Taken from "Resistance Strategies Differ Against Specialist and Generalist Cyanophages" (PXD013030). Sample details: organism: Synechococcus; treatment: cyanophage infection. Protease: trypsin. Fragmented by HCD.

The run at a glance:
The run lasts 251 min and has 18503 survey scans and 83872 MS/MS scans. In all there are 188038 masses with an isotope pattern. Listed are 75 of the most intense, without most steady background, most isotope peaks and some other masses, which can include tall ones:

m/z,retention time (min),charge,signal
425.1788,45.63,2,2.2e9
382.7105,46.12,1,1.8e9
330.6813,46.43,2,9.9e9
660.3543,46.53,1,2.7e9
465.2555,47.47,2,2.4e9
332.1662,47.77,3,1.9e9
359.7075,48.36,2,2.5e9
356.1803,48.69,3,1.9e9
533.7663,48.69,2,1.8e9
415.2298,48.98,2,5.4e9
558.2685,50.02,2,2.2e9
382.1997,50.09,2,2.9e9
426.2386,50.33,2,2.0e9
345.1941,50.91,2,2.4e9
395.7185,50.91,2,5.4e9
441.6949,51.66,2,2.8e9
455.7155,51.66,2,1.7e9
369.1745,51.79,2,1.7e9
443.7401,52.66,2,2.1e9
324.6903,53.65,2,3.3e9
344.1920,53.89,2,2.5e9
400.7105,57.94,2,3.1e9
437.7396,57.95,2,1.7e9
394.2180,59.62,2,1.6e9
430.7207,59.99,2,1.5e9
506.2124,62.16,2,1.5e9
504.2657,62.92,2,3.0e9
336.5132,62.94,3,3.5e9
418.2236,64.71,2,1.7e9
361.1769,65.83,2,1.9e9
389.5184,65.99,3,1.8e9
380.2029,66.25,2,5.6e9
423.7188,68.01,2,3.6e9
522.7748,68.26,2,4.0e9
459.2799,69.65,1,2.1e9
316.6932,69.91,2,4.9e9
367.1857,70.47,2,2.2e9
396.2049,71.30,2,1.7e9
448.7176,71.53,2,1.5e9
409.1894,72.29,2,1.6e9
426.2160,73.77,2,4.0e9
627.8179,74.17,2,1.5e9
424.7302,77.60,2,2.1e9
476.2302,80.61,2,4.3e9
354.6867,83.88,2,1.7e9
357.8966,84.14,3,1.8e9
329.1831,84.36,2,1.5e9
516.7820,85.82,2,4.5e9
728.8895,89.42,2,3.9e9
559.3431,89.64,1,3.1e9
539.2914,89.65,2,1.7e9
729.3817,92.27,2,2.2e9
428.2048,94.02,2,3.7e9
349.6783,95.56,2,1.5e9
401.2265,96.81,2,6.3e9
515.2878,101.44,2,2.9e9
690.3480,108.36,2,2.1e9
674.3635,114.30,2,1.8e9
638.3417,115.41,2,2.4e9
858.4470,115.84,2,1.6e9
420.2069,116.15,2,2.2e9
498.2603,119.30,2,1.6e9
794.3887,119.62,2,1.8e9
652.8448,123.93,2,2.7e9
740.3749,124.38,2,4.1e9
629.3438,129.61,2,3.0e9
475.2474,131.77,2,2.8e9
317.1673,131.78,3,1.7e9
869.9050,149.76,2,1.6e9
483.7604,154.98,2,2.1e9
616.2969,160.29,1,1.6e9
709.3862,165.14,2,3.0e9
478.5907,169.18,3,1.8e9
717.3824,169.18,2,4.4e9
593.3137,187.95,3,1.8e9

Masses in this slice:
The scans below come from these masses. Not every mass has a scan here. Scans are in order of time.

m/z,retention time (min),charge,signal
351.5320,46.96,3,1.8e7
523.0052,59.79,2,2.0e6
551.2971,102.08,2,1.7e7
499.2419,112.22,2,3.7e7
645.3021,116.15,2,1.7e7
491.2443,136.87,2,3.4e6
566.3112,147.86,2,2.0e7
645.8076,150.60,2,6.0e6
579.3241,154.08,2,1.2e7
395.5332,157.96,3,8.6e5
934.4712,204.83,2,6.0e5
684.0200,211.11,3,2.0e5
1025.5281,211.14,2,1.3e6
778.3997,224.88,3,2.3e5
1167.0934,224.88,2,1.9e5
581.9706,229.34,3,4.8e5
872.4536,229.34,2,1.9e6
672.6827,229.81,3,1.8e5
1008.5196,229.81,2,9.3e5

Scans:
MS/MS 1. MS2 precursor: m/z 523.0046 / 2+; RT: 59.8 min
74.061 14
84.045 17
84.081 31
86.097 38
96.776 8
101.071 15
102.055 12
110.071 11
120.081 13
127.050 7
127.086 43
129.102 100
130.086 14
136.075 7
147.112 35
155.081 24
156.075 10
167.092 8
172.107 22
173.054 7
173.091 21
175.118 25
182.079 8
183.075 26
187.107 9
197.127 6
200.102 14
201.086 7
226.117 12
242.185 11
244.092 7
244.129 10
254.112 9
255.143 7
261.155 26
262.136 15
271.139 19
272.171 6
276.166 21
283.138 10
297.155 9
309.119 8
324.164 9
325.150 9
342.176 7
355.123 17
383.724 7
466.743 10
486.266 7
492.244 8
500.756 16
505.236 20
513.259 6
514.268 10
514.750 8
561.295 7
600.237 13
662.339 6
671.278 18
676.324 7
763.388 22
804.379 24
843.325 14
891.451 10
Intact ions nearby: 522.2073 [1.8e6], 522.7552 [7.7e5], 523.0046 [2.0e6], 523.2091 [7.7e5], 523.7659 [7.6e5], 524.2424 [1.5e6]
Call: no peptide assigned

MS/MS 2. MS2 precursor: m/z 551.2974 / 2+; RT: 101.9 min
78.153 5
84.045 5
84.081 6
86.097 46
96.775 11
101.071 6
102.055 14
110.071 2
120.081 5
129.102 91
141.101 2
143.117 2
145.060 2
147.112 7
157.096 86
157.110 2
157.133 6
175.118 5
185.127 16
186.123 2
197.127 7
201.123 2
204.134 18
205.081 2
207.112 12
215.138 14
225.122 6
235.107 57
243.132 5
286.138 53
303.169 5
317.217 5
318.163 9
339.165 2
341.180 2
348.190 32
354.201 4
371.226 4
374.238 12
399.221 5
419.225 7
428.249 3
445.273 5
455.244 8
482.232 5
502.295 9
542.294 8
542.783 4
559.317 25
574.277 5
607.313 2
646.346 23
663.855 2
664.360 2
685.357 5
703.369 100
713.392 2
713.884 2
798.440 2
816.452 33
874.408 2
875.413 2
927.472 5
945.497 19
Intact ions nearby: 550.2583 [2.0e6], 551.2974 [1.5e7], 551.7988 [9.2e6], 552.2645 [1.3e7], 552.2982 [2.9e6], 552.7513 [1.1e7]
Call: GVELGSGGAGLGK
Certainty: confident, 99%
Close rivals: -
Labelled peaks: 84.045 is imm E-18; 84.081 is imm K-17; 86.097 is imm L/I; 102.055 is imm E; 129.102 is a2; 145.060 is int GS; 147.112 is y1; 157.096 is b2; 186.123 is y2-18; 204.134 is y2; 215.138 is int EL-28; 225.122 is int EL-18; 243.132 is int EL; 286.138 is b3; 317.217 is y3; 371.226 is a4; 374.238 is y4; 399.221 is b4; 428.249 is y5-17; 445.273 is y5; 502.295 is y6; 542.294 is parent-18^2; 542.783 is parent-17^2; 559.317 is y7; 646.346 is y8; 685.357 is y9-18; 703.369 is y9; 798.440 is y10-18; 816.452 is y10; 945.497 is y11

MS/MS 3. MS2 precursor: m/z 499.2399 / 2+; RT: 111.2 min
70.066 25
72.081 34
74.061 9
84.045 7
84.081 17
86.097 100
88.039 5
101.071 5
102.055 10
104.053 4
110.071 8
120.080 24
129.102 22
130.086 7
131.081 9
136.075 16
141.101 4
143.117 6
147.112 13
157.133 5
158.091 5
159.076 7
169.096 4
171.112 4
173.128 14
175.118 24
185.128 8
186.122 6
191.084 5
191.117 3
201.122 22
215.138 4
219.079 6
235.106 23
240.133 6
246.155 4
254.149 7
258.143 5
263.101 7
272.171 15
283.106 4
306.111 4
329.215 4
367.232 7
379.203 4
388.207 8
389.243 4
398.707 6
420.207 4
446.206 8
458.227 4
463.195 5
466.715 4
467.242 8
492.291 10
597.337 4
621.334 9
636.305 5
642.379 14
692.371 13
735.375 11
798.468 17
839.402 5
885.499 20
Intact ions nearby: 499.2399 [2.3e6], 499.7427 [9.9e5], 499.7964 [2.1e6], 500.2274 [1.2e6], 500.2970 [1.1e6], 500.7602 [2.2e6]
Call: SAM(+15.99)AEGLFR
Certainty: confident, 99%
Close rivals: -
Labelled peaks: 84.045 is imm E-18; 86.097 is imm L/I; 102.055 is imm E; 104.053 is imm M; 120.080 is imm F; 131.081 is a2; 158.091 is y1-17; 159.076 is b2; 175.118 is y1; 306.111 is b3; 388.207 is y7-64^2; 420.207 is y7^2; 467.242 is parent-64^2; 492.291 is y4; 621.334 is y5; 692.371 is y6; 839.402 is y7

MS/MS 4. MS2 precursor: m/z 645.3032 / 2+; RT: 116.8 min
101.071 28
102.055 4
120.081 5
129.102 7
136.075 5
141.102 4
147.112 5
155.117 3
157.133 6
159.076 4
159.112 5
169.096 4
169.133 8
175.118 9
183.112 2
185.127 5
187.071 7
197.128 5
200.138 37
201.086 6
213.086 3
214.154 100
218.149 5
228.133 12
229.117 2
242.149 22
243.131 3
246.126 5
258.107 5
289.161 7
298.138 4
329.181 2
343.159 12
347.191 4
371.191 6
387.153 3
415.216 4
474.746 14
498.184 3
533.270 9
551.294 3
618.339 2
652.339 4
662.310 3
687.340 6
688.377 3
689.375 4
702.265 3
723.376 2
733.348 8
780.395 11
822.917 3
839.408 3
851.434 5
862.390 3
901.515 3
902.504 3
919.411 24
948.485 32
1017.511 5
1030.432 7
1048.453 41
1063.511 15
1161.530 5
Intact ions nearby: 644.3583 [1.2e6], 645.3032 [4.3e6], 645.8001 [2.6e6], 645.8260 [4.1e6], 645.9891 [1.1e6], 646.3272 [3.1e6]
Call: (+57.02)-ALEGEAEWEAK
Certainty: probable, 85%
Close rivals: other, unlikely, 15%
Labelled peaks: 101.071 is a1; 102.055 is imm E; 129.102 is y1-18; 147.112 is y1; 159.076 is int EG-28; 187.071 is int EG; 200.138 is y2-18; 201.086 is int EA; 214.154 is a2; 218.149 is y2; 242.149 is b2; 243.131 is int LE; 258.107 is int GEA; 329.181 is y3-18; 347.191 is y3; 371.191 is b3; 533.270 is y4; 662.310 is y5; 733.348 is y6; 862.390 is y7; 919.411 is y8; 1048.453 is y9; 1161.530 is y10

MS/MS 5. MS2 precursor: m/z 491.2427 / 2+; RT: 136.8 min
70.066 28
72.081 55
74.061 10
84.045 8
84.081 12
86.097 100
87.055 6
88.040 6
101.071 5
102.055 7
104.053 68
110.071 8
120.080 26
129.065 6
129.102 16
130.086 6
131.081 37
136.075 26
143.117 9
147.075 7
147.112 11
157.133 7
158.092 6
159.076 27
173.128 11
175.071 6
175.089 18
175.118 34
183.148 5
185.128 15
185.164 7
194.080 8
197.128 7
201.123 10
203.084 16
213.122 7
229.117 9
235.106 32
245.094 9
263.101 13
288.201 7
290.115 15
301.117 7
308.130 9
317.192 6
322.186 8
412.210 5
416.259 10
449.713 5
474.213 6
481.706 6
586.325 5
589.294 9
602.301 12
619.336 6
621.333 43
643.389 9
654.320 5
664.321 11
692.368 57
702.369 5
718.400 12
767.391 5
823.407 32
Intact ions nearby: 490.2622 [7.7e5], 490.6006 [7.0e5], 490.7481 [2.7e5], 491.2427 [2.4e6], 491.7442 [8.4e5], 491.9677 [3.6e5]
Against scan 3, the neutral mass is about 15.99 Da lighter. Recurring here: scan 3's b2, y1, y5 and y6. Shifted by that mass, divided by the ion's charge: that scan's b3 to 290.115, y7 to 823.407, y7^2 to 412.210.
Call: SAMAEGLFR
Certainty: confident, 98%
Close rivals: -
Labelled peaks: 84.045 is imm E-18; 86.097 is imm L/I; 102.055 is imm E; 104.053 is imm M; 120.080 is imm F; 131.081 is a2; 158.092 is y1-17; 159.076 is b2; 175.089 is int AM-28; 175.118 is y1; 203.084 is int AM; 290.115 is b3; 322.186 is y2; 412.210 is y7^2; 621.333 is y5; 692.368 is y6; 823.407 is y7

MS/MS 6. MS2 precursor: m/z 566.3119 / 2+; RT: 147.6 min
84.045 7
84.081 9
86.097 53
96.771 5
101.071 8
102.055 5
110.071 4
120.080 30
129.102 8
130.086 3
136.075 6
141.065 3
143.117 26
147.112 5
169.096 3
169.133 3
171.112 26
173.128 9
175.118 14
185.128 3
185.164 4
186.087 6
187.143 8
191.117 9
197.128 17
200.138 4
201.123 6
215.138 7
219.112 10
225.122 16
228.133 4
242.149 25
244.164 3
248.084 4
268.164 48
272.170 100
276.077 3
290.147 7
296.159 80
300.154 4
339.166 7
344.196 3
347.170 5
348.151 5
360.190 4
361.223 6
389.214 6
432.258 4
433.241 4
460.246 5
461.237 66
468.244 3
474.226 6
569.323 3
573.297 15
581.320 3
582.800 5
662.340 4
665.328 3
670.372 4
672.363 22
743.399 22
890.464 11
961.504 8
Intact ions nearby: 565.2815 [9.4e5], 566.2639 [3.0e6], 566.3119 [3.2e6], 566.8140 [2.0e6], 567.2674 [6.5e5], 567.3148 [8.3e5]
Call: GIAFAVVSDPR
Certainty: confident, 99%
Close rivals: -
Labelled peaks: 86.097 is imm L/I; 120.080 is imm F; 143.117 is a2; 171.112 is b2; 175.118 is y1; 185.128 is int IA; 191.117 is int AF-28; 219.112 is int AF; 242.149 is b3; 272.170 is y2; 290.147 is int AFA; 361.223 is a4; 389.214 is b4; 432.258 is a5; 460.246 is b5; 474.226 is y4; 573.297 is y5; 672.363 is y6; 743.399 is y7; 890.464 is y8; 961.504 is y9

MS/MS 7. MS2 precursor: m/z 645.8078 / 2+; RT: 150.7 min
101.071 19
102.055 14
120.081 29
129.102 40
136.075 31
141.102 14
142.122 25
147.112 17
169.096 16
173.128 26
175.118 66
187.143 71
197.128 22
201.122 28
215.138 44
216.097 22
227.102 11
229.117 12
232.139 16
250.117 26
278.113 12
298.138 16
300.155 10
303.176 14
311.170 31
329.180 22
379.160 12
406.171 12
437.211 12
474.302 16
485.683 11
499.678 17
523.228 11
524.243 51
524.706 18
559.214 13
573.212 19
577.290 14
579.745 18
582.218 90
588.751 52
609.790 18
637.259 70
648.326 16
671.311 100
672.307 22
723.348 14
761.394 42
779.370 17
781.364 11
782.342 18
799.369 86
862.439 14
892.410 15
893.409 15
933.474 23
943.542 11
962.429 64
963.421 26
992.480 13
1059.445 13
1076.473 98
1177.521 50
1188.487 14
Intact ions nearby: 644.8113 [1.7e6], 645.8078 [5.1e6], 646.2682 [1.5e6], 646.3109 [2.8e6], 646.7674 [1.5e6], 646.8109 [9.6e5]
Call: ITNYQFSFDR
Certainty: confident, 99%
Close rivals: -
Labelled peaks: 101.071 is imm Q; 120.081 is imm F; 136.075 is imm Y; 175.118 is y1; 187.143 is a2; 197.128 is b2-18; 215.138 is b2; 216.097 is int TN; 250.117 is int NY-28; 278.113 is int NY; 311.170 is b3-18; 329.180 is b3; 379.160 is int TNY; 406.171 is int NYQ; 437.211 is y3; 524.243 is y4; 671.311 is y5; 781.364 is y6-18; 782.342 is y6-17; 799.369 is y6; 962.429 is y7; 1059.445 is y8-17; 1076.473 is y8; 1177.521 is y9

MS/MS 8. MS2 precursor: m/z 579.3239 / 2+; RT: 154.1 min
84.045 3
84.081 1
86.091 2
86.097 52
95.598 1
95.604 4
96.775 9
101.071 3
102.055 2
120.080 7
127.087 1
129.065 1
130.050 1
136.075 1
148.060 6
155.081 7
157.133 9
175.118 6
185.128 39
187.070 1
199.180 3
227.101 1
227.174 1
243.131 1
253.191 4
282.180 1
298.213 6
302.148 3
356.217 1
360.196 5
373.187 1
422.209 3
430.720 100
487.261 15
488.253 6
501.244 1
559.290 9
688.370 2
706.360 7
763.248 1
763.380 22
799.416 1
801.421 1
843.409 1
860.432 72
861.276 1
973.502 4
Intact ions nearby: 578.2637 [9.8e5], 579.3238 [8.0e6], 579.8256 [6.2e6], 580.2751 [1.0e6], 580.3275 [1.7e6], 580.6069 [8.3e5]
Call: LALPGFAQGQR
Certainty: confident, 99%
Close rivals: -
Labelled peaks: 84.045 is imm Q-17; 86.097 is imm L/I; 101.071 is imm Q; 120.080 is imm F; 127.087 is int PG-28; 155.081 is int PG; 157.133 is a2; 175.118 is y1; 185.128 is b2; 282.180 is int ALP; 298.213 is b3; 302.148 is int PGF; 360.196 is y3; 373.187 is int PGFA; 422.209 is y8-17^2; 430.720 is y8^2; 487.261 is y9^2; 488.253 is y4; 501.244 is int PGFAQ; 559.290 is y5; 706.360 is y6; 763.380 is y7; 843.409 is y8-17; 860.432 is y8

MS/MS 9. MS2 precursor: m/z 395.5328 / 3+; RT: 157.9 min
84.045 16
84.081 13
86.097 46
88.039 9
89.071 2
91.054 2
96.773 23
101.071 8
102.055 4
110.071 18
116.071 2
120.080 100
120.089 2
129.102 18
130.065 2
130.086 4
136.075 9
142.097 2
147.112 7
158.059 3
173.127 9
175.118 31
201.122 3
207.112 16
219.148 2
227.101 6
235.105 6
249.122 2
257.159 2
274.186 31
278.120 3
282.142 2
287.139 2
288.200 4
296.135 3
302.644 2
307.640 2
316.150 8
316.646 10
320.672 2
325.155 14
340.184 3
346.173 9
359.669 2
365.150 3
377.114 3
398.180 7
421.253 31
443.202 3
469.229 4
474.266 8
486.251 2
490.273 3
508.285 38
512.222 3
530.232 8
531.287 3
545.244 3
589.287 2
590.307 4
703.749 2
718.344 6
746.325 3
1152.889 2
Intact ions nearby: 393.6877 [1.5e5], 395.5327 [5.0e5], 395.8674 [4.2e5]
Call: GTHFSFSFVR
Certainty: confident, 99%
Close rivals: -
Labelled peaks: 110.071 is imm H; 120.080 is imm F; 175.118 is y1; 207.112 is int FS-28; 235.105 is int FS; 257.159 is y2-17; 274.186 is y2; 278.120 is b3-18; 296.135 is b3; 421.253 is y3; 443.202 is b4; 490.273 is y4-18; 508.285 is y4; 512.222 is b5-18; 530.232 is b5; 746.325 is b7-18

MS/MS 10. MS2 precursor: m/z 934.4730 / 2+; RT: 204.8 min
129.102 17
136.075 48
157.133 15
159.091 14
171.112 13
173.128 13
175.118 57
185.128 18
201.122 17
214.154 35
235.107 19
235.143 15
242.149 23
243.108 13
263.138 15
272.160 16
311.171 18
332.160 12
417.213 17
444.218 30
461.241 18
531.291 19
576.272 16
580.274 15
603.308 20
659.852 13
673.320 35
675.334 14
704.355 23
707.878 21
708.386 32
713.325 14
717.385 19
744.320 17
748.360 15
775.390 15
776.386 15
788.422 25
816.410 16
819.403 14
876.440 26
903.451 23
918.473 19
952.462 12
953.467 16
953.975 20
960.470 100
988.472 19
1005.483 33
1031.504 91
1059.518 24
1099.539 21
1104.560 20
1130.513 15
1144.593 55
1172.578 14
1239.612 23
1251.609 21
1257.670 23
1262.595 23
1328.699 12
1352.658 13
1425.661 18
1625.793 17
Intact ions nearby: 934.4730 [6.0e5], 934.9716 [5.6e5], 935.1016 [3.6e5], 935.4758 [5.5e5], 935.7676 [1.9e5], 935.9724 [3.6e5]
Call: YAVTGLYFYDATVVER picked at isotope +1
Certainty: likely, 70%
Close rivals: other, unlikely, 30%
Labelled peaks: 136.075 is imm Y; 175.118 is y1; 235.107 is b2; 417.213 is b4-18; 952.462 is y8; 953.467 is y8 isotope; 1099.539 is y9; 1262.595 is y10

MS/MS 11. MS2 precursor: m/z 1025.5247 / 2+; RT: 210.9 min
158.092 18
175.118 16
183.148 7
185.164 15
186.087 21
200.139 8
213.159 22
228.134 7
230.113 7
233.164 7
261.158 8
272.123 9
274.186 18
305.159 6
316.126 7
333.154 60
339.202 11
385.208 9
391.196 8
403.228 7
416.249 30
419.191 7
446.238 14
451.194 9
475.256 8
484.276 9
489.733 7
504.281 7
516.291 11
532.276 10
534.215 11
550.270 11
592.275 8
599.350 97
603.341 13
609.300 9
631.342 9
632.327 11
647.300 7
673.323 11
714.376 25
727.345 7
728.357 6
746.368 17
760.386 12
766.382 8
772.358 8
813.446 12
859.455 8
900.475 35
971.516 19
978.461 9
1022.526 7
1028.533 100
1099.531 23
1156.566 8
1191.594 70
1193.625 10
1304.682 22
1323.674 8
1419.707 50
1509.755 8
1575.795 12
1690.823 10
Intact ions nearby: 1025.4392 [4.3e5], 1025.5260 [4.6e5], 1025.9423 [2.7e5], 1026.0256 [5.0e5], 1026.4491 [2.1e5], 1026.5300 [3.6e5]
Call: VLFDGVDLYGASVDPVEVR
Certainty: confident, 99%
Close rivals: -
Labelled peaks: 158.092 is y1-17; 175.118 is y1; 185.164 is a2; 213.159 is b2; 233.164 is int LF-28; 261.158 is int LF; 272.123 is int DGV; 274.186 is y2; 385.208 is int GVDL; 403.228 is y3; 419.191 is int FDGV; 475.256 is b4; 504.281 is a5; 532.276 is b5; 599.350 is y5; 631.342 is b6; 714.376 is y6; 728.357 is b7-18; 746.368 is b7; 813.446 is y7; 859.455 is b8; 900.475 is y8; 971.516 is y9; 1028.533 is y10; 1191.594 is y11; 1304.682 is y12; 1419.707 is y13; 1575.795 is y15; 1690.823 is y16

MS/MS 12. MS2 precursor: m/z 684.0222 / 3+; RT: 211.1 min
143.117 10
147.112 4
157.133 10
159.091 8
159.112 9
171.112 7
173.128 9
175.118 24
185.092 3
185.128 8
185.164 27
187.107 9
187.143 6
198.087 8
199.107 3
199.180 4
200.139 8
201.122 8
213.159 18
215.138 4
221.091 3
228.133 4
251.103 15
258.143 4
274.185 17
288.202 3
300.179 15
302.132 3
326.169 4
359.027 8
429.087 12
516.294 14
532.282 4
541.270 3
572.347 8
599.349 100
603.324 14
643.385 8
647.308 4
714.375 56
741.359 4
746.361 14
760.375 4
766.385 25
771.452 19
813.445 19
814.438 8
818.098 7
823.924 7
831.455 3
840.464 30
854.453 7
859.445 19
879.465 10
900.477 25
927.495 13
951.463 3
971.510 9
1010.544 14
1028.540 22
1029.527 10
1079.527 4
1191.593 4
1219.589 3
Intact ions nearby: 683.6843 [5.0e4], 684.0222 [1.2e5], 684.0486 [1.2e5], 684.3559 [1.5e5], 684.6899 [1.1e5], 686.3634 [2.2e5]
Same neutral mass as scan 11, at another charge and at about the same time. Recurring here: that scan's y2, y5, y6, y7, y8, y9, y10 and y11.
Call: VLFDGVDLYGASVDPVEVR
Certainty: confident, 99%
Close rivals: -
Labelled peaks: 159.112 is int SV-28; 175.118 is y1; 185.164 is a2; 187.107 is int SV; 213.159 is b2; 221.091 is int YG; 258.143 is int ASV; 274.185 is y2; 300.179 is y5^2; 302.132 is int SVD; 326.169 is int PVE; 532.282 is b5; 599.349 is y5; 714.375 is y6; 746.361 is b7; 813.445 is y7; 831.455 is a8; 859.445 is b8; 900.477 is y8; 971.510 is y9; 1028.540 is y10; 1079.527 is b10; 1191.593 is y11; 1219.589 is b12-18

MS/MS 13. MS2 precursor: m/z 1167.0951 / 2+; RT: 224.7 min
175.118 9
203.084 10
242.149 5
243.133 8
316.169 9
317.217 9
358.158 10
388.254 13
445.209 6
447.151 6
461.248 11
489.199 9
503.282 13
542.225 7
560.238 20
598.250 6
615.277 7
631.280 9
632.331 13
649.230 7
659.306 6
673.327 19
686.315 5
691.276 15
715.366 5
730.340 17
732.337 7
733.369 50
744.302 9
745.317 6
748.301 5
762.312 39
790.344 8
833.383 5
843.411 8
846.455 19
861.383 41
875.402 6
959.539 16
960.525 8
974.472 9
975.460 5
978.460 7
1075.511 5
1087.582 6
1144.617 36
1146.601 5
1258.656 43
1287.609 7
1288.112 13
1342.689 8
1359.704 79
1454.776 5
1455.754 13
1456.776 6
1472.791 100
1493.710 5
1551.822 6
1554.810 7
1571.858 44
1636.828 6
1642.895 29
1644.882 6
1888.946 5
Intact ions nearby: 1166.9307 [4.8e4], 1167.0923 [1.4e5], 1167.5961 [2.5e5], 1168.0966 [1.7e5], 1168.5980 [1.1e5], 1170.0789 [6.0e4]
Call: AMLEDMAVLTNGQLITEDAGLK
Certainty: probable, 90%
Close rivals: -
Labelled peaks: 203.084 is b2; 242.149 is int QL; 243.133 is int LE; 316.169 is b3; 317.217 is y3; 358.158 is int LED; 388.254 is y4; 445.209 is b4; 447.151 is int EDMA; 489.199 is int MLED; 503.282 is y5; 542.225 is b5-18; 560.238 is b5; 691.276 is b6; 715.366 is y7-18; 733.369 is y7; 744.302 is b7-18; 762.312 is b7; 833.383 is a8; 846.455 is y8; 861.383 is b8; 959.539 is y9; 974.472 is b9; 1075.511 is b10; 1144.617 is y11; 1258.656 is y12; 1342.689 is y13-17; 1359.704 is y13; 1454.776 is y14-18; 1455.754 is y14-17; 1472.791 is y14; 1571.858 is y15; 1642.895 is y16; 1888.946 is y18

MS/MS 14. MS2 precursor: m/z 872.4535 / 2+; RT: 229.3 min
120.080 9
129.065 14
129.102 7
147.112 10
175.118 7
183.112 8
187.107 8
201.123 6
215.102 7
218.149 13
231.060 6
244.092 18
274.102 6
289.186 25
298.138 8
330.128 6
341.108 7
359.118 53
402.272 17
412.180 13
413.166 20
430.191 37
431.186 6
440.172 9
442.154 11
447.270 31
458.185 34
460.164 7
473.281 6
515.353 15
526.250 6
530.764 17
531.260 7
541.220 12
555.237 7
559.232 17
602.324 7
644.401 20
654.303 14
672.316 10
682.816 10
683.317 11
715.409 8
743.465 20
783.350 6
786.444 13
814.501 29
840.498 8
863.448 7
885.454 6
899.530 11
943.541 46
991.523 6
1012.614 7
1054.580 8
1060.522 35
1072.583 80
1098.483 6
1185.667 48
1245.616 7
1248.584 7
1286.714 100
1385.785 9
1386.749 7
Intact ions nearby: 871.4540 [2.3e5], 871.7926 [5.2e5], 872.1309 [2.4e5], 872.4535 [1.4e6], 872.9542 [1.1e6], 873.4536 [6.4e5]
Call: GADDVTLEEAVELLAAK
Certainty: confident, 99%
Close rivals: -
Labelled peaks: 129.065 is b2; 129.102 is y1-18; 147.112 is y1; 187.107 is int DV-28; 201.123 is y2-17; 215.102 is int DV; 218.149 is y2; 231.060 is int DD; 244.092 is b3; 289.186 is y3; 330.128 is int DDV; 341.108 is b4-18; 359.118 is b4; 402.272 is y4; 430.191 is a5; 440.172 is b5-18; 458.185 is b5; 515.353 is y5; 541.220 is b6-18; 559.232 is b6; 644.401 is y6; 654.303 is b7-18; 672.316 is b7; 743.465 is y7; 783.350 is b8-18; 814.501 is y8; 863.448 is parent-18^2; 943.541 is y9; 1054.580 is y10-18; 1072.583 is y10; 1185.667 is y11; 1286.714 is y12; 1385.785 is y13

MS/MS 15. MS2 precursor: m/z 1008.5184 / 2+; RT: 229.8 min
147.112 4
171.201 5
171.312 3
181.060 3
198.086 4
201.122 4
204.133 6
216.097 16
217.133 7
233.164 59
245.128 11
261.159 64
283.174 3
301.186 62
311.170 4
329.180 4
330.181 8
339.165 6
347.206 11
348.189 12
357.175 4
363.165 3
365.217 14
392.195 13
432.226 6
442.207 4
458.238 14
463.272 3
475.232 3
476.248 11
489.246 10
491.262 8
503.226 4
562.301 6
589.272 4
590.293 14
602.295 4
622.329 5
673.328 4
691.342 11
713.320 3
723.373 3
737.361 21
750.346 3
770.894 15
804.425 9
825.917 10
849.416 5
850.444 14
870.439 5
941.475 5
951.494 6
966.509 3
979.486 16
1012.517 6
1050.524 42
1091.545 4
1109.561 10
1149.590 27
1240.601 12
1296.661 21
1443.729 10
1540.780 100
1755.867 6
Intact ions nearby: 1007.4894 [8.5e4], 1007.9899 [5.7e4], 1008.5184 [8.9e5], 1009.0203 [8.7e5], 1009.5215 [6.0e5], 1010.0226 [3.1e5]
Call: FLSQPFFVAEIFTGMPGK
Certainty: confident, 99%
Close rivals: -
Labelled peaks: 147.112 is y1; 198.086 is int SQ-18; 201.122 is int LS; 204.133 is y2; 216.097 is int SQ; 217.133 is int PF-28; 233.164 is a2; 245.128 is int PF; 261.159 is b2; 283.174 is y3-18; 301.186 is y3; 311.170 is int LSQ-18; 329.180 is int LSQ; 330.181 is b3-18; 348.189 is b3; 392.195 is int PFF; 432.226 is y4; 458.238 is b4-18; 476.248 is b4; 489.246 is y5; 491.262 is int PFFV; 562.301 is int PFFVA; 590.293 is y6; 691.342 is int PFFVAE; 737.361 is y7; 770.894 is y14^2; 825.917 is y15-18^2; 850.444 is y8; 966.509 is b8; 979.486 is y9; 1050.524 is y10; 1149.590 is y11; 1296.661 is y12; 1443.729 is y13; 1540.780 is y14; 1755.867 is y16

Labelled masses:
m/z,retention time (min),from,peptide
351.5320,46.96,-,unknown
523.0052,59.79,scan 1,unknown
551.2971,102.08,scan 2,GVELGSGGAGLGK
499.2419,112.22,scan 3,SAM(+15.99)AEGLFR
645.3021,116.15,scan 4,(+57.02)-ALEGEAEWEAK
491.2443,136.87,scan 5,SAMAEGLFR
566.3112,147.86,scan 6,GIAFAVVSDPR
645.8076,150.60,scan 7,ITNYQFSFDR
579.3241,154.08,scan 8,LALPGFAQGQR
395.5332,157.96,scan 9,GTHFSFSFVR
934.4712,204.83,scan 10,YAVTGLYFYDATVVER picked at isotope +1 (uncertain)
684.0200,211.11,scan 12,VLFDGVDLYGASVDPVEVR
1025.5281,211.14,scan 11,VLFDGVDLYGASVDPVEVR
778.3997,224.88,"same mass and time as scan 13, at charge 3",AMLEDMAVLTNGQLITEDAGLK
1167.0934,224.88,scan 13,AMLEDMAVLTNGQLITEDAGLK
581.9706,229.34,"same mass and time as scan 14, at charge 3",GADDVTLEEAVELLAAK
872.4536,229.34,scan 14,GADDVTLEEAVELLAAK
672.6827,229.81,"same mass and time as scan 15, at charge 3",FLSQPFFVAEIFTGMPGK
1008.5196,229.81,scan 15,FLSQPFFVAEIFTGMPGK